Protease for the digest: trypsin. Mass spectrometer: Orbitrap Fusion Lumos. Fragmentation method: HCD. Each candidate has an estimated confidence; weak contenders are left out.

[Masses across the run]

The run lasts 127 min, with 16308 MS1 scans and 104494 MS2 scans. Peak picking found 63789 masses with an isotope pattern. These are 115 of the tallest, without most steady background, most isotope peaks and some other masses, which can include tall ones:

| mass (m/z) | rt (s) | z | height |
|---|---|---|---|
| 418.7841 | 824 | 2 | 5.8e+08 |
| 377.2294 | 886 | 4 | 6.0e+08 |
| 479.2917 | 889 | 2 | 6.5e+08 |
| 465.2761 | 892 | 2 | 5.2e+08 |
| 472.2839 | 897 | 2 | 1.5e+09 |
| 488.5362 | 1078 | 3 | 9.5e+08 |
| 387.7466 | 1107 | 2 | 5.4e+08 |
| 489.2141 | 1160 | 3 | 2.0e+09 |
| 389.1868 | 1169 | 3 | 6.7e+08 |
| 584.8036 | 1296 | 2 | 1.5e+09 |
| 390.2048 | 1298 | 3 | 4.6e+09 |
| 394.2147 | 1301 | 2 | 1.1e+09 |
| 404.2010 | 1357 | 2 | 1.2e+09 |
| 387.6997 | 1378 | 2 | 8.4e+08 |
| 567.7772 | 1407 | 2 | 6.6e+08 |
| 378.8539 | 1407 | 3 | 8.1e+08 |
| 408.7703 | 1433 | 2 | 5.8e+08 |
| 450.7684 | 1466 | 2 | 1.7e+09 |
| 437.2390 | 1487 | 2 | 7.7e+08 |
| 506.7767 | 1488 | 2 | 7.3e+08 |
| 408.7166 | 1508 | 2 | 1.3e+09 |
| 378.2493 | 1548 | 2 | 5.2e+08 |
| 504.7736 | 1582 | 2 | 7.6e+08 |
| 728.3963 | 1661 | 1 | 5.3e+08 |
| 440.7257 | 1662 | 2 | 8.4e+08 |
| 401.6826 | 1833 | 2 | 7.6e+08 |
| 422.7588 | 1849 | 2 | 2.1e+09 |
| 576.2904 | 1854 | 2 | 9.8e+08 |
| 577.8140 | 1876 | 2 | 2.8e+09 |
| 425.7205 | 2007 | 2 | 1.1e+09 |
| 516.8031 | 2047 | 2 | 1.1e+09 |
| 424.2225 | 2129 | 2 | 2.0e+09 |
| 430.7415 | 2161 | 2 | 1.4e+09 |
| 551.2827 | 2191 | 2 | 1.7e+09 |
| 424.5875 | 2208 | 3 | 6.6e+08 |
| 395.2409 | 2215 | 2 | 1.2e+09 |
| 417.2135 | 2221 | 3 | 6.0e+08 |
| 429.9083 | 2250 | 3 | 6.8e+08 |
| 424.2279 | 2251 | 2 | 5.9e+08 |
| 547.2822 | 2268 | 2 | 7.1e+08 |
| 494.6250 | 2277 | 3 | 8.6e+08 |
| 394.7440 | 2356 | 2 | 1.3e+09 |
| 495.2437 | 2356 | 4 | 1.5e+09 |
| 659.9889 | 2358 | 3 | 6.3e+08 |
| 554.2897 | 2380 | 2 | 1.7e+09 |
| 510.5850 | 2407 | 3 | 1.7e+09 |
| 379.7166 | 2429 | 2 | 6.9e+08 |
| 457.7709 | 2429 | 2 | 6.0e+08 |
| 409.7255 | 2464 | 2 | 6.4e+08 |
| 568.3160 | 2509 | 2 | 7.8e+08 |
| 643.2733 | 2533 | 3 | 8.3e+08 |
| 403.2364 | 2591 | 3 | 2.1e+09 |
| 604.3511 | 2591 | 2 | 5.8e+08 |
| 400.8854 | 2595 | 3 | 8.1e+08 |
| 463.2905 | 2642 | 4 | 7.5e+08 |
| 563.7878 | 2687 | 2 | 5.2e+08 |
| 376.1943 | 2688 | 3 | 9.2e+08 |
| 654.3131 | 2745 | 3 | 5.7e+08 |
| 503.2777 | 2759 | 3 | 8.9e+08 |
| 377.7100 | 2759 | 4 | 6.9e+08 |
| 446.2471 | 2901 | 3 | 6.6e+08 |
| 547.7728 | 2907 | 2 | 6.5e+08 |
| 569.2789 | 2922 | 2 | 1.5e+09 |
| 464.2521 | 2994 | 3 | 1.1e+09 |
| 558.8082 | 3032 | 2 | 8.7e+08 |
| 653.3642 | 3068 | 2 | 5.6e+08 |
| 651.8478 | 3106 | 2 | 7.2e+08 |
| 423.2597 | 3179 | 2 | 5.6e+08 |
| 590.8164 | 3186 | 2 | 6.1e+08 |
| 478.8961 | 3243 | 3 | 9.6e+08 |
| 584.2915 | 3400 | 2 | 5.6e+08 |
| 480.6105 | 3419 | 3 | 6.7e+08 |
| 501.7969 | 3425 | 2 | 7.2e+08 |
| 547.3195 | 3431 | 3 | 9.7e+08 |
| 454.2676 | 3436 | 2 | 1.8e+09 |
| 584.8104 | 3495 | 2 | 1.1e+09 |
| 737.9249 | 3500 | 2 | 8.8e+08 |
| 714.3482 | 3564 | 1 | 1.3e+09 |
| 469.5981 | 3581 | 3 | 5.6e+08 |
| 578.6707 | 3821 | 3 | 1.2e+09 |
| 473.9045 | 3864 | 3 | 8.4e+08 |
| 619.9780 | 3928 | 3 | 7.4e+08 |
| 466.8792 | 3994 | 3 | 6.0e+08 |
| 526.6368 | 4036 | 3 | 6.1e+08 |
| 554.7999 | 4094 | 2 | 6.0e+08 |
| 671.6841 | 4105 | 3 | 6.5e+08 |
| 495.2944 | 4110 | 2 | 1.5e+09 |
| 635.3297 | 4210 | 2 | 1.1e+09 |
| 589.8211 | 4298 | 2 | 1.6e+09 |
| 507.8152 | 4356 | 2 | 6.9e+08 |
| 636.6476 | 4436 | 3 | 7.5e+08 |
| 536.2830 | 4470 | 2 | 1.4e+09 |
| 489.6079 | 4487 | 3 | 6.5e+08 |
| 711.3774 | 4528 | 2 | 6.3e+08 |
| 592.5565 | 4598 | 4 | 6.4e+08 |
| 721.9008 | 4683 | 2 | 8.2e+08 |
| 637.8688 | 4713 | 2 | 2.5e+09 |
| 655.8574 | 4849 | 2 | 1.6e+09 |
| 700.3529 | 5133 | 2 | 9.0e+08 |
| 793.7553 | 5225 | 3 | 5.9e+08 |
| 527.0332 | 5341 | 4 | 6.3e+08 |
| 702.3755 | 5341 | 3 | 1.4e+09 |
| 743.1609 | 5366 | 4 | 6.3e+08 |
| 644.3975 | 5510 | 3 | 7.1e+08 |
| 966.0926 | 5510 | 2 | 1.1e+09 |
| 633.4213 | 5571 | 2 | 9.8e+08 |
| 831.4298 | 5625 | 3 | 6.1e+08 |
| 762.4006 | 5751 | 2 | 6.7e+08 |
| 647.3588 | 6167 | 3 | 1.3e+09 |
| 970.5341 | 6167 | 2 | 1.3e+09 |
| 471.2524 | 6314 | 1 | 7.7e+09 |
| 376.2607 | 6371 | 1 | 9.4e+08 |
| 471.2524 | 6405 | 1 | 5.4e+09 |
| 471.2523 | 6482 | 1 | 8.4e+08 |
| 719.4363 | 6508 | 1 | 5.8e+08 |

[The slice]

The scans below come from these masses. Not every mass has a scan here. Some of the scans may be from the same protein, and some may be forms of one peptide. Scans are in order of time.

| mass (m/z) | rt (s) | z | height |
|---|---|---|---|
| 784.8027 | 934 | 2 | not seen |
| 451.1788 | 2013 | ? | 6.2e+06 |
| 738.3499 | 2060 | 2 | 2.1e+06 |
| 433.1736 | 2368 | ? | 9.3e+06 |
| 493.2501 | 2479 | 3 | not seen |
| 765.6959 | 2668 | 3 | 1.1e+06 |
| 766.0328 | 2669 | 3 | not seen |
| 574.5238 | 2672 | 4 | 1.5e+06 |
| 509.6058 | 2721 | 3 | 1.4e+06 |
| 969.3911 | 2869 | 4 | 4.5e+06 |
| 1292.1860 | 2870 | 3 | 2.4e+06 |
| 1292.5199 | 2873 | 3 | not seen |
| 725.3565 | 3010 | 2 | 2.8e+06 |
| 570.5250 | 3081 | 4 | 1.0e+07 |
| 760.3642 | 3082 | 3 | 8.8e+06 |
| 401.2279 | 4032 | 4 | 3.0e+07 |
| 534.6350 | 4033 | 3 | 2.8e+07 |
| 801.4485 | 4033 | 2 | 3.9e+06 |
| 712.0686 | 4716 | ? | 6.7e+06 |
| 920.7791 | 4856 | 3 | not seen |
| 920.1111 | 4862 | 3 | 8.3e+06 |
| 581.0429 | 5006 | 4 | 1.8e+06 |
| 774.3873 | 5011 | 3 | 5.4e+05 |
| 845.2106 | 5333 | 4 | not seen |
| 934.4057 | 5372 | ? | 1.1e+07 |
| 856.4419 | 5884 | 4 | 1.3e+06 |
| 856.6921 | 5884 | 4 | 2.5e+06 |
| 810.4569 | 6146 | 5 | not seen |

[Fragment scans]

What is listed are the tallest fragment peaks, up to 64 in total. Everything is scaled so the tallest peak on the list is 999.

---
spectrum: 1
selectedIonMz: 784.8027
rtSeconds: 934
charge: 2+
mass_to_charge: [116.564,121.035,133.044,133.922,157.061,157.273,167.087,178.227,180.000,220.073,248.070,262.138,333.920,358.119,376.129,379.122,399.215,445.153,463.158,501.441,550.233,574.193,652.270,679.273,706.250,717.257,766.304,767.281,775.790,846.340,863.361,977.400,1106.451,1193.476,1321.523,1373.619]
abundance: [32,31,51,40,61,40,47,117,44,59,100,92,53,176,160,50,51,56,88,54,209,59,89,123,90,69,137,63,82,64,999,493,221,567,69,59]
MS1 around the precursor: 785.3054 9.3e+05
Proposed peptide: C(cam)SQSENPSEC(cam)QDK 99%
Peak labels:
m/z 133.044: a1
m/z 220.073: a2
m/z 248.070: b2
m/z 262.138: y2
m/z 358.119: b3-18
m/z 376.129: b3
m/z 445.153: b4-18
m/z 463.158: b4
m/z 550.233: y4
m/z 574.193: b5-18
m/z 652.270: y11-18^2
m/z 679.273: y5
m/z 706.250: b6
m/z 717.257: internal PSEC(cam)QD
m/z 766.304: y6
m/z 775.790: precursor-18^2
m/z 846.340: y7-17
m/z 863.361: y7
m/z 977.400: y8
m/z 1106.451: y9
m/z 1193.476: y10
m/z 1321.523: y11

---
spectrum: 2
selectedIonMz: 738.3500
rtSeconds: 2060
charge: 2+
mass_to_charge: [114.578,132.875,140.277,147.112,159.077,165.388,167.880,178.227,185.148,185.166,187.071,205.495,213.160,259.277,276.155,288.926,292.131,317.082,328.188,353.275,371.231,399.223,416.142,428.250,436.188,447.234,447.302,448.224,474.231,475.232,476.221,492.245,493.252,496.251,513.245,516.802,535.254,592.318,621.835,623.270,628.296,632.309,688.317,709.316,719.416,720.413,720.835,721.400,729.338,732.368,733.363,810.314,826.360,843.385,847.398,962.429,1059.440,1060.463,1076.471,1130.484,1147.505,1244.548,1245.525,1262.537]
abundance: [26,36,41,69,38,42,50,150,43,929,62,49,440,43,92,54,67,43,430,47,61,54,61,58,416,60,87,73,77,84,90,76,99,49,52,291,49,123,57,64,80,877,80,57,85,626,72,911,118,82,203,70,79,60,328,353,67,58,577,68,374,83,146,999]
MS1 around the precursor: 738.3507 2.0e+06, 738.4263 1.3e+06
Proposed peptide: VLDANDNTPVC(cam)EK as its M+1 isotope 99%
Peak labels:
m/z 147.112: y1
m/z 159.077: internal DA-28
m/z 185.166: a2
m/z 187.071: internal DA
m/z 213.160: b2
m/z 276.155: y2
m/z 328.188: b3
m/z 371.231: a4
m/z 399.223: b4
m/z 416.142: internal DAND
m/z 436.188: y3
m/z 535.254: y4
m/z 628.296: b6
m/z 632.309: y5
m/z 688.317: y12^2
m/z 729.338: precursor-17^2
m/z 733.363: y6
m/z 826.360: b8-17
m/z 843.385: b8
m/z 847.398: y7
m/z 962.429: y8
m/z 1059.440: y9-17
m/z 1076.471: y9
m/z 1130.484: y10-17
m/z 1147.505: y10
m/z 1245.525: y11-17
m/z 1262.537: y11

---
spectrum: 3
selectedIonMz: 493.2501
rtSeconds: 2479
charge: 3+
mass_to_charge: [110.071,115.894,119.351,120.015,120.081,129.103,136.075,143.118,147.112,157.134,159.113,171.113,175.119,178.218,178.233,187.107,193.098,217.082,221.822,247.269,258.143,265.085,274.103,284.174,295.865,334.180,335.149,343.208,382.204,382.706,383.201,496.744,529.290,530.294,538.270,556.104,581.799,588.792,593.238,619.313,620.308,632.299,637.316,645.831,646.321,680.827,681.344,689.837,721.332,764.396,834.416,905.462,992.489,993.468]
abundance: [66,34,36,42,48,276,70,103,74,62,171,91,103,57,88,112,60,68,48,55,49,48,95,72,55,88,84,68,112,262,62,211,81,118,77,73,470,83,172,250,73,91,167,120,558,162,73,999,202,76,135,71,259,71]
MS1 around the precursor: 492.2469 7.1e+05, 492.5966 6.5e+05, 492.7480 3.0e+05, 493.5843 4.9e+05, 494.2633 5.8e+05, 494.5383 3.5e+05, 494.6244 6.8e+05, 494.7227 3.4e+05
Proposed peptide: VSEGLSALKEEC(cam)R 99%
Peak labels:
m/z 143.118: internal GL-28
m/z 159.113: a2
m/z 171.113: internal GL
m/z 175.119: y1
m/z 187.107: b2
m/z 217.082: internal SE
m/z 274.103: internal SEG
m/z 335.149: y2
m/z 496.744: y8^2
m/z 581.799: y10^2
m/z 593.238: y4
m/z 637.316: y11-18^2
m/z 646.321: y11^2
m/z 680.827: y12-18^2
m/z 689.837: y12^2
m/z 721.332: y5
m/z 834.416: y6
m/z 905.462: y7
m/z 992.489: y8

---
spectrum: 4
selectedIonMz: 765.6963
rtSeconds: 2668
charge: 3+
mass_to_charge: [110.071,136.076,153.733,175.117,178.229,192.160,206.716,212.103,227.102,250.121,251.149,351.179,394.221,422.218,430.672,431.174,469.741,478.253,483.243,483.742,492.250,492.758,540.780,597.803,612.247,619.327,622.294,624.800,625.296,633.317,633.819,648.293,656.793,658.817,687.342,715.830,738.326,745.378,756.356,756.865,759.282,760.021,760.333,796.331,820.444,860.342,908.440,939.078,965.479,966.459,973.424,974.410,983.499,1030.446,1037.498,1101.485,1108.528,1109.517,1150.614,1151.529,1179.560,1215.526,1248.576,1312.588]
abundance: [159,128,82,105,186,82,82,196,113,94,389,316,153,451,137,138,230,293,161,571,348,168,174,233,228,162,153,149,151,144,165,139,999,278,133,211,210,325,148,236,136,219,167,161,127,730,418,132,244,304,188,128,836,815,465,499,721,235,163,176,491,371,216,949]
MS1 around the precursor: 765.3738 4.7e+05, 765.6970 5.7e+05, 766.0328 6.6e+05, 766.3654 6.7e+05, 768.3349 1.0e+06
Proposed peptide: HLKTPENYPNAGLTM(ox)NYC(cam)R 99%
Peak labels:
m/z 110.071: immonium H
m/z 136.076: immonium Y
m/z 175.117: y1
m/z 212.103: internal PN
m/z 227.102: internal PE
m/z 251.149: b2
m/z 430.672: y6^2
m/z 431.174: y6^2 13C
m/z 483.243: b8-18^2
m/z 483.742: b8-17^2
m/z 492.250: b8^2
m/z 540.780: b9^2
m/z 597.803: b10^2
m/z 612.247: y4
m/z 624.800: b11-17^2
m/z 625.296: b11-17^2 13C
m/z 633.317: b11^2
m/z 633.819: b11^2 13C
m/z 656.793: y11^2
m/z 738.326: y12^2
m/z 759.282: y5
m/z 760.021: precursor-17^3
m/z 820.444: b7
m/z 860.342: y6
m/z 965.479: b8-18
m/z 966.459: b8-17
m/z 973.424: y7
m/z 983.499: b8
m/z 1030.446: y8
m/z 1101.485: y9
m/z 1151.529: y10-64
m/z 1215.526: y10
m/z 1248.576: y11-64
m/z 1312.588: y11

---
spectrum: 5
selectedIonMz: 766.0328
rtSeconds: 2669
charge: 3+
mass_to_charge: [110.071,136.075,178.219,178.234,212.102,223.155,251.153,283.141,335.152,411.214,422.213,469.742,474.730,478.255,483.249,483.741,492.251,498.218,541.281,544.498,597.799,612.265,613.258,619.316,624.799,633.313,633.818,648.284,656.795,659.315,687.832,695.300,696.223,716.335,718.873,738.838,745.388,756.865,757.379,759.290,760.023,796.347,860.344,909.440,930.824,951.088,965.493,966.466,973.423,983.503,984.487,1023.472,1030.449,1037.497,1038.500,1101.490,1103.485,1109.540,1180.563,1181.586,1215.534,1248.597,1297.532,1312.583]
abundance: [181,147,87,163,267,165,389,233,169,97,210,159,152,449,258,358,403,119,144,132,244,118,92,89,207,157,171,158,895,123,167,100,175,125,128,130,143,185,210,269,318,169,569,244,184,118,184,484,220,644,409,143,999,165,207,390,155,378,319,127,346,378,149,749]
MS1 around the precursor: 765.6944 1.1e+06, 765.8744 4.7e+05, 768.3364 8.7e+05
Proposed peptide: HLKTPENYPNAGLTM(ox)NYC(cam)R as its M+1 isotope 99%
Peak labels:
m/z 110.071: immonium H
m/z 136.075: immonium Y
m/z 212.102: internal PN
m/z 223.155: a2
m/z 251.153: b2
m/z 283.141: internal PNA
m/z 335.152: y2
m/z 483.249: b8-18^2
m/z 483.741: b8-17^2
m/z 492.251: b8^2
m/z 498.218: y3
m/z 597.799: b10^2
m/z 612.265: y4
m/z 624.799: b11-17^2
m/z 633.313: b11^2
m/z 633.818: b11^2 13C
m/z 648.284: y11-17^2
m/z 656.795: y11^2
m/z 695.300: y5-64
m/z 759.290: y5
m/z 760.023: precursor-17^3
m/z 796.347: y6-64
m/z 860.344: y6
m/z 965.493: b8-18
m/z 966.466: b8-17
m/z 973.423: y7
m/z 983.503: b8
m/z 1030.449: y8
m/z 1101.490: y9
m/z 1215.534: y10
m/z 1248.597: b11-17
m/z 1312.583: y11

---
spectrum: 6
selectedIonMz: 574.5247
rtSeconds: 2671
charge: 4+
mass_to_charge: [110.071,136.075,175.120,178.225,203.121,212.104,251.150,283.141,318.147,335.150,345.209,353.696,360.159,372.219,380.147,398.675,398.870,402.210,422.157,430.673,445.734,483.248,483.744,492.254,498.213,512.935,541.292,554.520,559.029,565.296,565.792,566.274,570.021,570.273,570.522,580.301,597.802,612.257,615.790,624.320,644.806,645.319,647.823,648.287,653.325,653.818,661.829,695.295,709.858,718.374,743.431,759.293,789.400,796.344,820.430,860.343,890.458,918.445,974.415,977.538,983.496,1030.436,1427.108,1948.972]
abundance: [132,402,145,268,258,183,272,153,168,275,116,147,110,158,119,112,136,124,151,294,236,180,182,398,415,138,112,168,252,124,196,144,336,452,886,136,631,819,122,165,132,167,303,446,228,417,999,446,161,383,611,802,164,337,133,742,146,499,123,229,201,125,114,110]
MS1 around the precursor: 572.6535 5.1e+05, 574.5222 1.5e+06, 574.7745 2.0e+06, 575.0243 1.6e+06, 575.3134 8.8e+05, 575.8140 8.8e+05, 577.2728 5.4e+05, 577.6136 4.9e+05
The same neutral mass as scan 4, in a different charge state and at about the same time. Recurring here: that scan's b8^2, b10^2, y1, y4, y5, y6, y6^2 and y8.
Proposed peptide: HLKTPENYPNAGLTM(ox)NYC(cam)R 99%
Peak labels:
m/z 110.071: immonium H
m/z 136.075: immonium Y
m/z 175.120: y1
m/z 212.104: internal PN
m/z 251.150: b2
m/z 283.141: internal PNA
m/z 335.150: y2
m/z 353.696: b6^2
m/z 380.147: y5^2
m/z 398.675: y6-64^2
m/z 398.870: b10^3
m/z 402.210: b7-17^2
m/z 422.157: y6-17^2
m/z 430.673: y6^2
m/z 483.248: b8-18^2
m/z 483.744: b8-17^2
m/z 492.254: b8^2
m/z 498.213: y3
m/z 512.935: b14^3
m/z 570.021: precursor-18^4
m/z 570.273: precursor-17^4
m/z 570.522: precursor-17^4 13C
m/z 597.802: b10^2
m/z 612.257: y4
m/z 624.320: b11-18^2
m/z 648.287: y11-17^2
m/z 653.325: b12-17^2
m/z 661.829: b12^2
m/z 695.295: y5-64
m/z 709.858: b13-17^2
m/z 718.374: b13^2
m/z 759.293: y5
m/z 796.344: y6-64
m/z 820.430: b7
m/z 860.343: y6
m/z 983.496: b8
m/z 1030.436: y8

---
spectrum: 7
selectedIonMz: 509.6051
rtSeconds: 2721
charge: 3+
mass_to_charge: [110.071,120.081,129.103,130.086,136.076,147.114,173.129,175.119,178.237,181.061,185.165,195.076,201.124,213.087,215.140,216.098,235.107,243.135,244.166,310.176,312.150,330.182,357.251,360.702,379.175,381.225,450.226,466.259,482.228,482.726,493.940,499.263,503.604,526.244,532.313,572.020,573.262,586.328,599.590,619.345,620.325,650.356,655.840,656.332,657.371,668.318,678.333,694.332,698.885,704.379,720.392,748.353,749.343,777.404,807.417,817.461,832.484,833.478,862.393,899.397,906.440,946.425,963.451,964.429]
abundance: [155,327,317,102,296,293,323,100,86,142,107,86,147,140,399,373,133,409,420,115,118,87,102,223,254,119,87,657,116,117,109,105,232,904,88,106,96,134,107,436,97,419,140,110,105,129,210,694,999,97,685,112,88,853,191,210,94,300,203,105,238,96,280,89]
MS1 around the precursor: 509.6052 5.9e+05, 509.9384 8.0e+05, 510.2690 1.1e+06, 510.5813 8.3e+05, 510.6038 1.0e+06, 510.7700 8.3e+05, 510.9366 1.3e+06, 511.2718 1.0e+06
Proposed peptide: (ac)-AHQFPALTSEQKK 99%
Peak labels:
m/z 110.071: immonium H
m/z 120.081: immonium F
m/z 129.103: y1-18
m/z 130.086: y1-17
m/z 147.114: y1
m/z 310.176: y5^2
m/z 312.150: b5^2
m/z 360.702: y6^2
m/z 379.175: b3
m/z 503.604: precursor-18^3
m/z 526.244: b4
m/z 532.313: y4
m/z 619.345: y5
m/z 694.332: b6
m/z 720.392: y6
m/z 807.417: b7
m/z 833.478: y7

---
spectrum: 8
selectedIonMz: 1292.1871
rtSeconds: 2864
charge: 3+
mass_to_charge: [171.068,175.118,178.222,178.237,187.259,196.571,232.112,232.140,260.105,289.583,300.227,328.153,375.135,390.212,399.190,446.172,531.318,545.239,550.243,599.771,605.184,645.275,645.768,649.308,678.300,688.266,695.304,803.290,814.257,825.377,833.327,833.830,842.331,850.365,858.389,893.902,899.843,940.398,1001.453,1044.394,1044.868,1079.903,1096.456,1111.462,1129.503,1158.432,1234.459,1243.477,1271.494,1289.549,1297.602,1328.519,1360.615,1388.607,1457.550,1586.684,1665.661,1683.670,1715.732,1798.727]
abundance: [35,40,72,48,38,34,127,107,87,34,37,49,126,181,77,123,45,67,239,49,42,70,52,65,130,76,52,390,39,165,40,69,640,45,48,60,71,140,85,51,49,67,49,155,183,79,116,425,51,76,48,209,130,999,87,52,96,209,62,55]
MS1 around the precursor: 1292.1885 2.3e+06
Proposed peptide: C(cam)VDAVGDRQQC(cam)VPTEAC(cam)EDPEEGC(cam)GNDFQC(cam)GTGR as its M+1 isotope 99%
Peak labels:
m/z 175.118: y1
m/z 232.112: a2
m/z 232.140: y2
m/z 260.105: b2
m/z 328.153: internal PTE
m/z 375.135: b3
m/z 390.212: y4
m/z 399.190: internal PTEA
m/z 446.172: b4
m/z 545.239: b5
m/z 550.243: y5
m/z 645.275: b11^2
m/z 678.300: y6
m/z 688.266: internal PTEAC(cam)E
m/z 825.377: y7
m/z 833.327: y15-18^2
m/z 833.830: y15-17^2
m/z 842.331: y15^2
m/z 858.389: b15^2
m/z 893.902: b16^2
m/z 899.843: y16^2
m/z 940.398: y8
m/z 1001.453: b9
m/z 1044.394: y18^2
m/z 1079.903: y19^2
m/z 1111.462: y10
m/z 1129.503: b10
m/z 1234.459: y22-18^2
m/z 1243.477: y22^2
m/z 1271.494: y11
m/z 1289.549: b11
m/z 1328.519: y12
m/z 1360.615: a12
m/z 1388.607: b12
m/z 1457.550: y13
m/z 1586.684: b14
m/z 1665.661: y15-18
m/z 1683.670: y15
m/z 1715.732: b15
m/z 1798.727: y32-18^2

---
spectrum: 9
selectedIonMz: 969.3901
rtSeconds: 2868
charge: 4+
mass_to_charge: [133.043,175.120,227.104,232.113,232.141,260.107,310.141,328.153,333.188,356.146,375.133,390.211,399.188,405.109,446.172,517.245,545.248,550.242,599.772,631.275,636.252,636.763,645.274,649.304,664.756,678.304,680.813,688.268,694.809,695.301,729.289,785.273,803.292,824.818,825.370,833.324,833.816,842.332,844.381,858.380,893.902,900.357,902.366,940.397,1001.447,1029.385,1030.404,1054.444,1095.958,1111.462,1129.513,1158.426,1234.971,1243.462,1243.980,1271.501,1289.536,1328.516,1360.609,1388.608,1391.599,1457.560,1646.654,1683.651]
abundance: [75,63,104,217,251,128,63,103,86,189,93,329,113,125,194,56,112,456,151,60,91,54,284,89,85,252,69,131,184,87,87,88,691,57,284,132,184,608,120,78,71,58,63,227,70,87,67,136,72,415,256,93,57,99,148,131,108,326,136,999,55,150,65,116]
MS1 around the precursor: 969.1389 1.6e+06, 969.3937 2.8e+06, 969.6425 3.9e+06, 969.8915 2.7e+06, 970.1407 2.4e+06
Proposed peptide: C(cam)VDAVGDRQQC(cam)VPTEAC(cam)EDPEEGC(cam)GNDFQC(cam)GTGR as its M+1 isotope 99%
Peak labels:
m/z 133.043: a1
m/z 175.120: y1
m/z 227.104: internal PE
m/z 232.113: a2
m/z 232.141: y2
m/z 260.107: b2
m/z 310.141: internal PTE-18
m/z 328.153: internal PTE
m/z 333.188: y3
m/z 356.146: internal PEE
m/z 375.133: b3
m/z 390.211: y4
m/z 399.188: internal PTEA
m/z 405.109: internal C(cam)ED
m/z 446.172: b4
m/z 517.245: a5
m/z 545.248: b5
m/z 550.242: y5
m/z 636.252: y11^2
m/z 636.763: b11-17^2
m/z 645.274: b11^2
m/z 664.756: y12^2
m/z 678.304: y6
m/z 688.268: internal PTEAC(cam)E
m/z 694.809: b12^2
m/z 729.289: y13^2
m/z 825.370: y7
m/z 833.324: y15-18^2
m/z 833.816: y15-17^2
m/z 842.332: y15^2
m/z 858.380: b15^2
m/z 893.902: b16^2
m/z 940.397: y8
m/z 1001.447: b9
m/z 1054.444: y9
m/z 1095.958: b19^2
m/z 1111.462: y10
m/z 1129.513: b10
m/z 1234.971: y22-17^2
m/z 1243.462: y22^2
m/z 1271.501: y11
m/z 1289.536: b11
m/z 1328.516: y12
m/z 1360.609: a12
m/z 1388.608: b12
m/z 1457.560: y13
m/z 1683.651: y15

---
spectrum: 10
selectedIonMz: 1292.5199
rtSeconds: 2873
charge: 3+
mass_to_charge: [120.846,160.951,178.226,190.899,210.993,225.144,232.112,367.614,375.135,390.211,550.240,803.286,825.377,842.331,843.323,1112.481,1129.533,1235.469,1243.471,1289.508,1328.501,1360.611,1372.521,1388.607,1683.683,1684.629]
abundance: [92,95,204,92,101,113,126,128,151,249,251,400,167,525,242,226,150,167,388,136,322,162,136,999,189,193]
Proposed peptide: C(cam)VDAVGDRQQC(cam)VPTEAC(cam)EDPEEGC(cam)GNDFQC(cam)GTGR as its M+2 isotope 60%
Peak labels:
m/z 232.112: a2
m/z 375.135: b3
m/z 390.211: y4
m/z 550.240: y5
m/z 825.377: y7
m/z 842.331: y15^2
m/z 1112.481: b10-17
m/z 1243.471: y22^2
m/z 1328.501: y12
m/z 1360.611: a12
m/z 1388.607: b12

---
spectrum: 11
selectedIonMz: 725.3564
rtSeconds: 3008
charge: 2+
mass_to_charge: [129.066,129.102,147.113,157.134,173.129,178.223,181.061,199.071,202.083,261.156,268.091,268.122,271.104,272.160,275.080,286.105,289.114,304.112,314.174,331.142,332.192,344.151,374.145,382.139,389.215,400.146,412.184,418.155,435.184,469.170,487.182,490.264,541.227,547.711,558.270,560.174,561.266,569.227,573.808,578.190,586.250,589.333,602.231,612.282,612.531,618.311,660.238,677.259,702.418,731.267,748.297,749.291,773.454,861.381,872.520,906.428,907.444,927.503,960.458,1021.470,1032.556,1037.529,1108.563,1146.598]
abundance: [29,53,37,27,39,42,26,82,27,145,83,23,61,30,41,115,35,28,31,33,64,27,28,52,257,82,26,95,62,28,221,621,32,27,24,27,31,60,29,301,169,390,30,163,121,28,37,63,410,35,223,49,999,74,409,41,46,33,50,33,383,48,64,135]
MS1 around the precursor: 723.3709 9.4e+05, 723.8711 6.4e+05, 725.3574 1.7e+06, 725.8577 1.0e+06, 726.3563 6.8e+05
Proposed peptide: (ac)-SSSNC(cam)VALVTGANK 99%
Peak labels:
m/z 129.066: internal GA
m/z 129.102: y1-18
m/z 147.113: y1
m/z 199.071: b2-18
m/z 202.083: internal SN
m/z 261.156: y2
m/z 271.104: internal SSN-18
m/z 275.080: internal NC(cam)
m/z 286.105: b3-18
m/z 289.114: internal SSN
m/z 304.112: b3
m/z 331.142: internal C(cam)VA
m/z 332.192: y3
m/z 389.215: y4
m/z 400.146: b4-18
m/z 418.155: b4
m/z 490.264: y5
m/z 560.174: b5-18
m/z 573.808: y11^2
m/z 578.190: b5
m/z 589.333: y6
m/z 660.238: b6-17
m/z 677.259: b6
m/z 702.418: y7
m/z 731.267: b7-17
m/z 748.297: b7
m/z 773.454: y8
m/z 861.381: b8
m/z 872.520: y9
m/z 960.458: b9
m/z 1032.556: y10
m/z 1146.598: y11

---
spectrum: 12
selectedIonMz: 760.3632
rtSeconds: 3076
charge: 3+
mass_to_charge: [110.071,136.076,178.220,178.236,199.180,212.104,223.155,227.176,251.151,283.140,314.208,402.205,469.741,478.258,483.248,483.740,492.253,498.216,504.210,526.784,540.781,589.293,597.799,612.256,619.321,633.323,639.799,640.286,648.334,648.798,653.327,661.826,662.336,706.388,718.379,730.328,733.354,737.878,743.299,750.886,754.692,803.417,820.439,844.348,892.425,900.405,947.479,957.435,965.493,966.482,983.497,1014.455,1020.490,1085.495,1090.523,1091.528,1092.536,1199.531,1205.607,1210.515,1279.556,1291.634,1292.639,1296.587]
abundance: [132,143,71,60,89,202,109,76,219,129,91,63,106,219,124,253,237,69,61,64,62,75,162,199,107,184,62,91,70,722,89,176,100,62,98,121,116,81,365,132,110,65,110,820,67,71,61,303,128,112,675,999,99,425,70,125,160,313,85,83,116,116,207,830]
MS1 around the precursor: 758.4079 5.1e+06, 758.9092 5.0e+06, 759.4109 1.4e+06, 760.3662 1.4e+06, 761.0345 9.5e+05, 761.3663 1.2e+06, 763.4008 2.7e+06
Compared with scan 4, the neutral mass is about 16.00 Da lighter. The peaks in common include that scan's b2, b7, b8, b8^2, b9^2, b10^2, b11^2 and y4. Shifted by that mass: that scan's y5 to 743.299, y6 to 844.348, y7 to 957.435, y8 to 1014.455, y9 to 1085.495.
Proposed peptide: HLKTPENYPNAGLTMNYC(cam)R 99%
Peak labels:
m/z 110.071: immonium H
m/z 136.076: immonium Y
m/z 212.104: internal PN
m/z 223.155: a2
m/z 251.151: b2
m/z 283.140: internal PNA
m/z 402.205: b7-17^2
m/z 483.248: b8-18^2
m/z 483.740: b8-17^2
m/z 492.253: b8^2
m/z 498.216: y3
m/z 504.210: internal PENY
m/z 540.781: b9^2
m/z 589.293: b10-17^2
m/z 597.799: b10^2
m/z 612.256: y4
m/z 633.323: b11^2
m/z 639.799: y11-18^2
m/z 640.286: y11-17^2
m/z 648.798: y11^2
m/z 653.327: b12-17^2
m/z 661.826: b12^2
m/z 706.388: b6
m/z 718.379: b13^2
m/z 730.328: y12^2
m/z 743.299: y5
m/z 754.692: precursor-17^3
m/z 803.417: b7-17
m/z 820.439: b7
m/z 844.348: y6
m/z 900.405: y15^2
m/z 957.435: y7
m/z 965.493: b8-18
m/z 966.482: b8-17
m/z 983.497: b8
m/z 1014.455: y8
m/z 1085.495: y9
m/z 1199.531: y10
m/z 1279.556: y11-17
m/z 1296.587: y11

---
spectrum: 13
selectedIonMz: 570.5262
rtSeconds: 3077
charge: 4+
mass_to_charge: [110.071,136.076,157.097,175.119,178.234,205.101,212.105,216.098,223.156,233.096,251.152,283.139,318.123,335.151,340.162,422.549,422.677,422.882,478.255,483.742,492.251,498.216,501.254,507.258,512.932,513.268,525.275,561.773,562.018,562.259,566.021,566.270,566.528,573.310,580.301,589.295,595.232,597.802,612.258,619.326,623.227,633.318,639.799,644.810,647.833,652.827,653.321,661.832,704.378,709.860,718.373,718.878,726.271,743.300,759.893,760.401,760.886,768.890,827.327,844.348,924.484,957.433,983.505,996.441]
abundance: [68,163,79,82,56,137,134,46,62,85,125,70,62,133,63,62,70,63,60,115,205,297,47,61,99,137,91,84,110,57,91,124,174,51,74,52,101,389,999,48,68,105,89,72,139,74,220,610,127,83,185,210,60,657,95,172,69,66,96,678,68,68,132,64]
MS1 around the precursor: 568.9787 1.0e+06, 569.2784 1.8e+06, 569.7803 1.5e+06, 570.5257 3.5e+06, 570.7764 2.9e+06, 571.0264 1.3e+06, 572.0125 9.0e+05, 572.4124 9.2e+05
The same neutral mass as scan 12, in a different charge state and at about the same time. Shared peaks include that scan's b11^2, b12^2, b13^2, y3, y4, y5, y6 and y7.
Proposed peptide: HLKTPENYPNAGLTMNYC(cam)R 99%
Peak labels:
m/z 110.071: immonium H
m/z 136.076: immonium Y
m/z 175.119: y1
m/z 205.101: internal TM-28
m/z 212.105: internal PN
m/z 223.156: a2
m/z 233.096: internal TM
m/z 251.152: b2
m/z 283.139: internal PNA
m/z 318.123: y2-17
m/z 335.151: y2
m/z 340.162: internal PNAG
m/z 422.549: b11^3
m/z 422.677: y6^2
m/z 422.882: b11^3 13C
m/z 483.742: b8-17^2
m/z 492.251: b8^2
m/z 498.216: y3
m/z 512.932: b14^3
m/z 513.268: b14^3 13C
m/z 566.021: precursor-18^4
m/z 566.270: precursor-17^4
m/z 595.232: y4-17
m/z 597.802: b10^2
m/z 612.258: y4
m/z 633.318: b11^2
m/z 639.799: y11-18^2
m/z 652.827: b12-18^2
m/z 653.321: b12-17^2
m/z 661.832: b12^2
m/z 709.860: b13-17^2
m/z 718.373: b13^2
m/z 718.878: b13^2 13C
m/z 726.271: y5-17
m/z 743.300: y5
m/z 759.893: b14-18^2
m/z 760.401: b14-18^2 13C
m/z 768.890: b14^2
m/z 827.327: y6-17
m/z 844.348: y6
m/z 957.433: y7
m/z 983.505: b8
m/z 996.441: y8-18

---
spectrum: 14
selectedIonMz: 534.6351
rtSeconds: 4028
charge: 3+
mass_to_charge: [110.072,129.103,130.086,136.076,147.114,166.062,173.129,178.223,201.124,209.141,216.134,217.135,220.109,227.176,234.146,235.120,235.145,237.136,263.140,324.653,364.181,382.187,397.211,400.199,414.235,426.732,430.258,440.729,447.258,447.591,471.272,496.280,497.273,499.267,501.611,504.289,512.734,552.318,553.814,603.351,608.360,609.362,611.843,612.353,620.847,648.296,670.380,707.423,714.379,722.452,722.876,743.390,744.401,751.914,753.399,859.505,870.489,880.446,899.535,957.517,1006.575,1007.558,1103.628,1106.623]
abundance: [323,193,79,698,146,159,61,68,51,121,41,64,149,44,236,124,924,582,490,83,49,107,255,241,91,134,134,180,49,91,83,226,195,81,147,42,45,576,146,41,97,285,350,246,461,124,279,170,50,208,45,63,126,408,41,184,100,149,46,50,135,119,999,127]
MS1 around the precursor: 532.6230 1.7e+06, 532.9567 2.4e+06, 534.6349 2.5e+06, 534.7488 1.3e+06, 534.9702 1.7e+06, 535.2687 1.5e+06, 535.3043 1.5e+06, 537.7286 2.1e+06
Proposed peptide: VYVHPFHLLVYSK 99%
Peak labels:
m/z 110.072: immonium H
m/z 129.103: y1-18
m/z 130.086: y1-17
m/z 136.076: immonium Y
m/z 147.114: y1
m/z 209.141: internal VH-28
m/z 216.134: y2-18
m/z 227.176: internal LL
m/z 234.146: y2
m/z 235.120: internal HP
m/z 235.145: a2
m/z 237.136: internal VH
m/z 263.140: b2
m/z 382.187: internal HPF
m/z 397.211: y3
m/z 400.199: internal YVH
m/z 414.235: y10^3
m/z 430.258: y7^2
m/z 440.729: b7^2
m/z 447.258: y11^3
m/z 471.272: a4
m/z 496.280: y4
m/z 497.273: b8^2
m/z 499.267: b4
m/z 501.611: y12^3
m/z 552.318: y9^2
m/z 553.814: b9^2
m/z 603.351: b10^2
m/z 608.360: internal PFHLL
m/z 609.362: y5
m/z 611.843: y10-18^2
m/z 620.847: y10^2
m/z 670.380: y11^2
m/z 707.423: internal PFHLLV
m/z 722.452: y6
m/z 743.390: b6
m/z 751.914: y12^2
m/z 859.505: y7
m/z 880.446: b7
m/z 1006.575: y8
m/z 1103.628: y9
m/z 1106.623: b9

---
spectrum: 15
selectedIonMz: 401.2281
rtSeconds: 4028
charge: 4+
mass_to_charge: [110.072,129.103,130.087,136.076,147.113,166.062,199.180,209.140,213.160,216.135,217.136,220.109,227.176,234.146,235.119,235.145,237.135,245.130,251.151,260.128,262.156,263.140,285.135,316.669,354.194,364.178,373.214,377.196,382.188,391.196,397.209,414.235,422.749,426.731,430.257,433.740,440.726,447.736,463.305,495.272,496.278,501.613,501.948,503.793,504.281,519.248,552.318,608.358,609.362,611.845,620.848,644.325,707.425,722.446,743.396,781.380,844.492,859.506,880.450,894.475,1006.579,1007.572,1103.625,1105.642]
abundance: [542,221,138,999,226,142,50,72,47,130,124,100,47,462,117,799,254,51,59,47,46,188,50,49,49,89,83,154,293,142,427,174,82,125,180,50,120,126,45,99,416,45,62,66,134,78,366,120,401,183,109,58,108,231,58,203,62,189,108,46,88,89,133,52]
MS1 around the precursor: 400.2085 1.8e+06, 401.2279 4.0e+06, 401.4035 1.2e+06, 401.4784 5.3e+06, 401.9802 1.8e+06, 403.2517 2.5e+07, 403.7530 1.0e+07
Same neutral mass as scan 14, at another charge and at about the same time. The peaks in common include that scan's y7, y7^2, y8, y9, y9^2, y10^2, y10^3 and y12^3.
Proposed peptide: VYVHPFHLLVYSK 99%
Peak labels:
m/z 110.072: immonium H
m/z 129.103: y1-18
m/z 130.087: y1-17
m/z 136.076: immonium Y
m/z 147.113: y1
m/z 199.180: internal LL-28
m/z 209.140: internal VH-28
m/z 213.160: internal LV
m/z 216.135: y2-18
m/z 227.176: internal LL
m/z 234.146: y2
m/z 235.119: internal HP
m/z 235.145: a2
m/z 237.135: internal VH
m/z 245.130: b2-18
m/z 251.151: internal HL
m/z 263.140: b2
m/z 285.135: internal FH
m/z 382.188: internal HPF
m/z 397.209: y3
m/z 414.235: y10^3
m/z 430.257: y7^2
m/z 440.726: b7^2
m/z 463.305: internal HLLV
m/z 495.272: internal PFHL
m/z 496.278: y4
m/z 501.613: y12^3
m/z 501.948: y12^3 13C
m/z 503.793: y8^2
m/z 519.248: internal HPFH
m/z 552.318: y9^2
m/z 608.358: internal PFHLL
m/z 609.362: y5
m/z 611.845: y10-18^2
m/z 620.848: y10^2
m/z 707.425: internal PFHLLV
m/z 722.446: y6
m/z 743.396: b6
m/z 859.506: y7
m/z 880.450: b7
m/z 1006.579: y8
m/z 1103.625: y9

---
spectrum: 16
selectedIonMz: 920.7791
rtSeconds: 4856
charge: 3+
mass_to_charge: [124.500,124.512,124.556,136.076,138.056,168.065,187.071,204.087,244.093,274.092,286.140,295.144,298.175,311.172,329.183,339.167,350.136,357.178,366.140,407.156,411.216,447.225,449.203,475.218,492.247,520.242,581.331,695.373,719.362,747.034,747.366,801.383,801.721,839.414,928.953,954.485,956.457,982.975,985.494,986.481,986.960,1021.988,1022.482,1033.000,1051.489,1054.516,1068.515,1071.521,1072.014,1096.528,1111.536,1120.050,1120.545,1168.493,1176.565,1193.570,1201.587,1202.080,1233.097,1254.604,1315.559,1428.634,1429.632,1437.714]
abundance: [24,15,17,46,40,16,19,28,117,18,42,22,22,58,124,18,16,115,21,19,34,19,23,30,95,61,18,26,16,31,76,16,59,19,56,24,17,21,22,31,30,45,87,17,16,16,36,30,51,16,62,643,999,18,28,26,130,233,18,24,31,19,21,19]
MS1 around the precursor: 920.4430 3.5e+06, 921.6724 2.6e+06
Proposed peptide: ADGLYPVADNRNAFWNC(cam)VNGITYK as its M+2 isotope 99%
Peak labels:
m/z 136.076: immonium Y
m/z 187.071: b2
m/z 244.093: b3
m/z 286.140: internal DGL
m/z 329.183: a4
m/z 339.167: b4-18
m/z 357.178: b4
m/z 411.216: y3
m/z 449.203: internal DGLY
m/z 492.247: a5
m/z 520.242: b5
m/z 581.331: y5
m/z 695.373: y6
m/z 928.953: y15^2
m/z 954.485: y8
m/z 1021.988: y17^2
m/z 1022.482: y17^2 13C
m/z 1051.489: y9-17
m/z 1068.515: y9
m/z 1071.521: y18^2
m/z 1072.014: y18^2 13C
m/z 1111.536: y19-17^2
m/z 1120.050: y19^2
m/z 1120.545: y19^2 13C
m/z 1201.587: y20^2
m/z 1202.080: y20^2 13C
m/z 1254.604: y10

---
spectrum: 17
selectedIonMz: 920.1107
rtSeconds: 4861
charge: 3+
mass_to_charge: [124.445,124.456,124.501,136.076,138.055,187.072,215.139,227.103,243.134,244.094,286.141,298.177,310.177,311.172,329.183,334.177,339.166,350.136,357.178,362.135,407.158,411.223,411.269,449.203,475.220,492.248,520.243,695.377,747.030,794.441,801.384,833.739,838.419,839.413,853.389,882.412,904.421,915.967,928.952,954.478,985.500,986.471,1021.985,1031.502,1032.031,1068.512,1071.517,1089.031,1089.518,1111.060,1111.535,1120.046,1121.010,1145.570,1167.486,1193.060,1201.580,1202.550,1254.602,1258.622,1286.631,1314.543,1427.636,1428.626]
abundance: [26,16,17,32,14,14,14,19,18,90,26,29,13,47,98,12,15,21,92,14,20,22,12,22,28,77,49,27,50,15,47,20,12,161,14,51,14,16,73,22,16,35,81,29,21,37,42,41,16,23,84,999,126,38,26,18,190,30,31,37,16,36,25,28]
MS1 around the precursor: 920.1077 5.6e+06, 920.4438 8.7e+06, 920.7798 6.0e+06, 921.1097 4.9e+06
Proposed peptide: ADGLYPVADNRNAFWNC(cam)VNGITYK 99%
Peak labels:
m/z 136.076: immonium Y
m/z 187.072: b2
m/z 215.139: internal IT
m/z 244.094: b3
m/z 286.141: internal DGL
m/z 310.177: y2
m/z 329.183: a4
m/z 334.177: internal GLY
m/z 339.166: b4-18
m/z 357.178: b4
m/z 411.223: y3
m/z 449.203: internal DGLY
m/z 492.248: a5
m/z 520.243: b5
m/z 695.377: y6
m/z 794.441: y7
m/z 928.952: y15^2
m/z 954.478: y8
m/z 986.471: y16^2
m/z 1021.985: y17^2
m/z 1068.512: y9
m/z 1071.517: y18^2
m/z 1111.535: y19-17^2
m/z 1120.046: y19^2
m/z 1193.060: y20-17^2
m/z 1201.580: y20^2
m/z 1254.602: y10
m/z 1258.622: a12
m/z 1286.631: b12

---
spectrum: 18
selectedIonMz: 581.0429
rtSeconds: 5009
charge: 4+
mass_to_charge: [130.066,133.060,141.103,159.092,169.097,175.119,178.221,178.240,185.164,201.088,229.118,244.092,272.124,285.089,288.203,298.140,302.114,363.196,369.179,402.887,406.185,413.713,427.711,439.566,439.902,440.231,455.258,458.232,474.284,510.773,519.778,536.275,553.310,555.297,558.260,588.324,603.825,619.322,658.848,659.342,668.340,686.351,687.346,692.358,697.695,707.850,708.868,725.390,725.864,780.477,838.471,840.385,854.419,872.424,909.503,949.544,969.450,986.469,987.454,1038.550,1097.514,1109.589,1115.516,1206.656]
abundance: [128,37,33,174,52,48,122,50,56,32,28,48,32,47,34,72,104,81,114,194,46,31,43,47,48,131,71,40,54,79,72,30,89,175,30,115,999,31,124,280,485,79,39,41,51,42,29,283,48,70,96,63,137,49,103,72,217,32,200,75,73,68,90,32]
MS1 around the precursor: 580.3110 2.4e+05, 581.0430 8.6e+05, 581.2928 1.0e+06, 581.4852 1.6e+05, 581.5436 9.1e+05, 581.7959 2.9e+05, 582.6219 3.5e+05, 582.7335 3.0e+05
Proposed peptide: ETARIDWDQPAEAIHNWIR 99%
Peak labels:
m/z 141.103: internal PA-28
m/z 159.092: immonium W
m/z 169.097: internal PA
m/z 175.119: y1
m/z 201.088: internal AE
m/z 229.118: internal ID
m/z 244.092: internal DQ
m/z 272.124: internal AEA
m/z 288.203: y2
m/z 298.140: internal PAE
m/z 302.114: internal DW
m/z 363.196: y5^2
m/z 369.179: internal PAEA
m/z 402.887: y10^3
m/z 427.711: b7-18^2
m/z 440.231: b4-18
m/z 455.258: y7^2
m/z 458.232: b4
m/z 474.284: y3
m/z 510.773: y8-18^2
m/z 519.778: y8^2
m/z 553.310: b5-18
m/z 555.297: y9^2
m/z 558.260: b9^2
m/z 588.324: y4
m/z 603.825: y10^2
m/z 619.322: internal PAEAIH
m/z 658.848: y11-18^2
m/z 659.342: y11-17^2
m/z 668.340: b6-18
m/z 686.351: b6
m/z 697.695: y17^3
m/z 725.390: y5
m/z 838.471: y6
m/z 854.419: b7-18
m/z 872.424: b7
m/z 909.503: y7
m/z 969.450: b8-18
m/z 987.454: b8
m/z 1038.550: y8
m/z 1097.514: b9-18
m/z 1109.589: y9
m/z 1115.516: b9

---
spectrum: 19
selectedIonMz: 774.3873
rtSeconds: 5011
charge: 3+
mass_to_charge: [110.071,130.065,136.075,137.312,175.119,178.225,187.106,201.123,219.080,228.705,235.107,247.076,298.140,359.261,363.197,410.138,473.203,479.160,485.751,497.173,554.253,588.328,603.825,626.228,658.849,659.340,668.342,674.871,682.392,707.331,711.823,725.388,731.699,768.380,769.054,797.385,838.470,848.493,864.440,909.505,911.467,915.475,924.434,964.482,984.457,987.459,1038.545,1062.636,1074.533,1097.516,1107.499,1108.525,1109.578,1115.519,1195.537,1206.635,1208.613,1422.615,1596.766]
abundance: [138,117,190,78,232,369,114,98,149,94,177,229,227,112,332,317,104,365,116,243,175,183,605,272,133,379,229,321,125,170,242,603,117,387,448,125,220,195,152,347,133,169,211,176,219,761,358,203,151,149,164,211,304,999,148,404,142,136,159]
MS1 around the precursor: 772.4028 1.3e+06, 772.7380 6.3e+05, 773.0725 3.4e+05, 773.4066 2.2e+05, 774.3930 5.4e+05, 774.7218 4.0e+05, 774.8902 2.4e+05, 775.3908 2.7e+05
Same neutral mass as scan 18, at another charge and at about the same time. Shared peaks include that scan's y4, y5, y5^2, y6, y7, y8, y9 and y10^2.
Proposed peptide: ETARIDWDQPAEAIHNWIR 99%
Peak labels:
m/z 110.071: immonium H
m/z 175.119: y1
m/z 298.140: internal PAE
m/z 363.197: y5^2
m/z 588.328: y4
m/z 603.825: y10^2
m/z 658.849: y11-18^2
m/z 659.340: y11-17^2
m/z 668.342: b6-18
m/z 725.388: y5
m/z 768.380: precursor-18^3
m/z 838.470: y6
m/z 909.505: y7
m/z 924.434: b16^2
m/z 987.459: b8
m/z 1038.545: y8
m/z 1097.516: b9-18
m/z 1109.578: y9
m/z 1115.519: b9
m/z 1195.537: b10-17
m/z 1206.635: y10
m/z 1596.766: b14

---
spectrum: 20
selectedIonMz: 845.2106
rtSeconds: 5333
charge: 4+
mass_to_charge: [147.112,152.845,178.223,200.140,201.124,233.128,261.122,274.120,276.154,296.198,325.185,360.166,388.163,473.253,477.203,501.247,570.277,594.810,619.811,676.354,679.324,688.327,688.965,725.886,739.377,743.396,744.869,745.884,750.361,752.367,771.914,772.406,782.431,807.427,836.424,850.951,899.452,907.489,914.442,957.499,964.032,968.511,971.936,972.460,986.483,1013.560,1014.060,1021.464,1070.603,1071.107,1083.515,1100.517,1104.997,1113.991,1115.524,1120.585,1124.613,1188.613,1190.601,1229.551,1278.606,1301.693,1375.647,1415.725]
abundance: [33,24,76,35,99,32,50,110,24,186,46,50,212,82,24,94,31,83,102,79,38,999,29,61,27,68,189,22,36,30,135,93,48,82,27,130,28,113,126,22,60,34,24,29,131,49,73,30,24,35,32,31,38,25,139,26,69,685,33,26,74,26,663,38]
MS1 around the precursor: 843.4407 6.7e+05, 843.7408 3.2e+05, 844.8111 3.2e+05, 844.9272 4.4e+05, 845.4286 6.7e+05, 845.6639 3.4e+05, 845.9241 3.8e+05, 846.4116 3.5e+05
Proposed peptide: AGGSRAEEGVPQVLVLISAGPSSDEIRDGVVALK as its M+1 isotope 90%
Peak labels:
m/z 147.112: y1
m/z 570.277: b12^2
m/z 619.811: b13^2
m/z 676.354: b14^2
m/z 725.886: b15^2
m/z 743.396: y14^2
m/z 771.914: y15^2
m/z 782.431: b16^2
m/z 807.427: y16^2
m/z 850.951: y17^2
m/z 907.489: y18^2
m/z 914.442: b10
m/z 964.032: y19^2
m/z 1013.560: y20^2
m/z 1014.060: y20^2 13C
m/z 1301.693: y12
m/z 1415.725: b29-18^2

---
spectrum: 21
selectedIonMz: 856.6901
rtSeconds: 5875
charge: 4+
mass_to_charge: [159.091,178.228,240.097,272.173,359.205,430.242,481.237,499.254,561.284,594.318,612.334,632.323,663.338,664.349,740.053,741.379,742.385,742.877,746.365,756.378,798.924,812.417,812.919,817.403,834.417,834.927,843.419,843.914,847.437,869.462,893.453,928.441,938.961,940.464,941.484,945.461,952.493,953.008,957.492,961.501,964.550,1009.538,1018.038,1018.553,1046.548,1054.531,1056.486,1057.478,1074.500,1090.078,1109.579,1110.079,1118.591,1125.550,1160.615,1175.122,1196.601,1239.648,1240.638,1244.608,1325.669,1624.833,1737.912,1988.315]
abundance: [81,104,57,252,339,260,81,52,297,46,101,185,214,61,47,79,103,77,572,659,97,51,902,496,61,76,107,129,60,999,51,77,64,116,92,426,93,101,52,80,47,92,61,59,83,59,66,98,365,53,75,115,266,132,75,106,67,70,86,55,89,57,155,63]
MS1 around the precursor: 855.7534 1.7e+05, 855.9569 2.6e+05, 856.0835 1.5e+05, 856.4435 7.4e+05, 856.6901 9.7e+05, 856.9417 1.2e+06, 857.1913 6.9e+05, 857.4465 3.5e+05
Proposed peptide: APTHERFPFIEWIIPSLGSGLEQANAMASPR as its M+1 isotope 99%
Peak labels:
m/z 159.091: immonium W
m/z 272.173: y2
m/z 359.205: y3
m/z 430.242: y4
m/z 499.254: internal PSLGSG
m/z 561.284: y5
m/z 612.334: b15^3
m/z 632.323: y6
m/z 663.338: b11^2
m/z 746.365: y7
m/z 756.378: b12^2
m/z 812.919: b13^2
m/z 817.403: y8
m/z 834.417: y17-18^2
m/z 843.419: y17^2
m/z 843.914: y17^2 13C
m/z 869.462: b14^2
m/z 928.441: y9-17
m/z 945.461: y9
m/z 952.493: b16-18^2
m/z 961.501: b16^2
m/z 1009.538: b17-17^2
m/z 1018.038: b17^2
m/z 1046.548: b18^2
m/z 1056.486: y10-18
m/z 1057.478: y10-17
m/z 1074.500: y10
m/z 1090.078: b19^2
m/z 1109.579: b20-18^2
m/z 1110.079: b20-17^2
m/z 1118.591: b20^2
m/z 1175.122: b21^2
m/z 1239.648: b22^2
m/z 1244.608: y12
m/z 1325.669: b11
m/z 1624.833: b13
m/z 1737.912: b14

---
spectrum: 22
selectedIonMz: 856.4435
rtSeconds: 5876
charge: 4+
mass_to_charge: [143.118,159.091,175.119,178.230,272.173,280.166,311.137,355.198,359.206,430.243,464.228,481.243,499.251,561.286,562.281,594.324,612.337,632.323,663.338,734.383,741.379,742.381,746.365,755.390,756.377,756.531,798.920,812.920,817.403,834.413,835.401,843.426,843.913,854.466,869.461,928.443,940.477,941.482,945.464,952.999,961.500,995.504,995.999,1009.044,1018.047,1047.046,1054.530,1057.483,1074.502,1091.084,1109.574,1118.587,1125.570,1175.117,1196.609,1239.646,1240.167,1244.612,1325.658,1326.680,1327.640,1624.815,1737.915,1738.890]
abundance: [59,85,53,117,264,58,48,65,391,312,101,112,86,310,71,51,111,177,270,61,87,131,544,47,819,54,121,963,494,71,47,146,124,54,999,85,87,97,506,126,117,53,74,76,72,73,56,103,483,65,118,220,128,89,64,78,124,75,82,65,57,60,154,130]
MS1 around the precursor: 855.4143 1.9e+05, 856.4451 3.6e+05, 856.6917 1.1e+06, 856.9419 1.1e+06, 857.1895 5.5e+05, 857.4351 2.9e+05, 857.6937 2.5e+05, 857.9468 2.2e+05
Proposed peptide: APTHERFPFIEWIIPSLGSGLEQANAMASPR 99%
Peak labels:
m/z 159.091: immonium W
m/z 175.119: y1
m/z 272.173: y2
m/z 355.198: internal PSLG
m/z 359.206: y3
m/z 430.243: y4
m/z 464.228: y9-18^2
m/z 499.251: internal PSLGSG
m/z 561.286: y5
m/z 612.337: b15^3
m/z 632.323: y6
m/z 663.338: b11^2
m/z 742.381: y15-18^2
m/z 746.365: y7
m/z 756.377: b12^2
m/z 812.920: b13^2
m/z 817.403: y8
m/z 834.413: y17-18^2
m/z 843.426: y17^2
m/z 869.461: b14^2
m/z 928.443: y9-17
m/z 945.464: y9
m/z 952.999: b16-17^2
m/z 961.500: b16^2
m/z 1009.044: b17-18^2
m/z 1018.047: b17^2
m/z 1057.483: y10-17
m/z 1074.502: y10
m/z 1109.574: b20-18^2
m/z 1118.587: b20^2
m/z 1175.117: b21^2
m/z 1196.609: b10
m/z 1239.646: b22^2
m/z 1244.612: y12
m/z 1325.658: b11
m/z 1624.815: b13
m/z 1737.915: b14

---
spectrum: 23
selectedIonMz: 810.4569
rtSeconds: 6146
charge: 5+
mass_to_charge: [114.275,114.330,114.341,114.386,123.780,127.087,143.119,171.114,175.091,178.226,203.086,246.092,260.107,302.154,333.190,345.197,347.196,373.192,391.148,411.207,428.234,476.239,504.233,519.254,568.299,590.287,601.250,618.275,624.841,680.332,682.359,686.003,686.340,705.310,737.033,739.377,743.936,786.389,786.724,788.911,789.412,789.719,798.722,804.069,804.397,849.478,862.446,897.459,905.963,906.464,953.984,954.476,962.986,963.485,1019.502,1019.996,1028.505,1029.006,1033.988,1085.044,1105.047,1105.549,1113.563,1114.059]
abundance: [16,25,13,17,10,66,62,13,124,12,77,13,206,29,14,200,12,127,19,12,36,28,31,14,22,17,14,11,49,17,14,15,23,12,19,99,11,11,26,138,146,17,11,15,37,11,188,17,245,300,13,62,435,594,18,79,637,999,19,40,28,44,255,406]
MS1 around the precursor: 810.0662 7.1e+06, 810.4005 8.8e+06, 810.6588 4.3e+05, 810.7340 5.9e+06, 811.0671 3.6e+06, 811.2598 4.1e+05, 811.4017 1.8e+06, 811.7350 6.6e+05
Proposed peptide: no peptide assigned
Some peaks fit a peptide that may have been co-isolated: AMGIMNSFVNDIFERIAGEASR, 3+, precursor 810.07. Ions: b2 203.086, b3 260.107, y3 333.190, b4 373.192, b5 504.233, y5 519.254, y6 590.287, b6 618.275, b7 705.310

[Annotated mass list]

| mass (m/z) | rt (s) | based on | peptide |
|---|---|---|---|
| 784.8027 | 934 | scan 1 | C(cam)SQSENPSEC(cam)QDK |
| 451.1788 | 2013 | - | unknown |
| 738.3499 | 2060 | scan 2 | VLDANDNTPVC(cam)EK as its M+1 isotope |
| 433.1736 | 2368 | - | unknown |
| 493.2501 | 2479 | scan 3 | VSEGLSALKEEC(cam)R |
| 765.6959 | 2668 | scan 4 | HLKTPENYPNAGLTM(ox)NYC(cam)R |
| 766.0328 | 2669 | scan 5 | HLKTPENYPNAGLTM(ox)NYC(cam)R as its M+1 isotope |
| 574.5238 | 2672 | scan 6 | HLKTPENYPNAGLTM(ox)NYC(cam)R |
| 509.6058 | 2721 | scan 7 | (ac)-AHQFPALTSEQKK |
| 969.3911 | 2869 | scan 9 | C(cam)VDAVGDRQQC(cam)VPTEAC(cam)EDPEEGC(cam)GNDFQC(cam)GTGR as its M+1 isotope |
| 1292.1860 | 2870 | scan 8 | C(cam)VDAVGDRQQC(cam)VPTEAC(cam)EDPEEGC(cam)GNDFQC(cam)GTGR as its M+1 isotope |
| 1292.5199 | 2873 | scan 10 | C(cam)VDAVGDRQQC(cam)VPTEAC(cam)EDPEEGC(cam)GNDFQC(cam)GTGR as its M+2 isotope (uncertain) |
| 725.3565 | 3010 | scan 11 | (ac)-SSSNC(cam)VALVTGANK |
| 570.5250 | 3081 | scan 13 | HLKTPENYPNAGLTMNYC(cam)R |
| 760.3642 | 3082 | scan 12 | HLKTPENYPNAGLTMNYC(cam)R |
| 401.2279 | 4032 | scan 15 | VYVHPFHLLVYSK |
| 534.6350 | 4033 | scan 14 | VYVHPFHLLVYSK |
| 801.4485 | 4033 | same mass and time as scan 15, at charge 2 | VYVHPFHLLVYSK |
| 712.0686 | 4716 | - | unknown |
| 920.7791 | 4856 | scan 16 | ADGLYPVADNRNAFWNC(cam)VNGITYK as its M+2 isotope |
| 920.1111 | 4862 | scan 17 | ADGLYPVADNRNAFWNC(cam)VNGITYK |
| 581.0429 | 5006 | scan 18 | ETARIDWDQPAEAIHNWIR |
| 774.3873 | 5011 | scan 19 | ETARIDWDQPAEAIHNWIR |
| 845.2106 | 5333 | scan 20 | AGGSRAEEGVPQVLVLISAGPSSDEIRDGVVALK as its M+1 isotope |
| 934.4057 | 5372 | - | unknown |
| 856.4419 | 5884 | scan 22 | APTHERFPFIEWIIPSLGSGLEQANAMASPR |
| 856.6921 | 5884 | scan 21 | APTHERFPFIEWIIPSLGSGLEQANAMASPR as its M+1 isotope |
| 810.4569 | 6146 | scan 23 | unknown |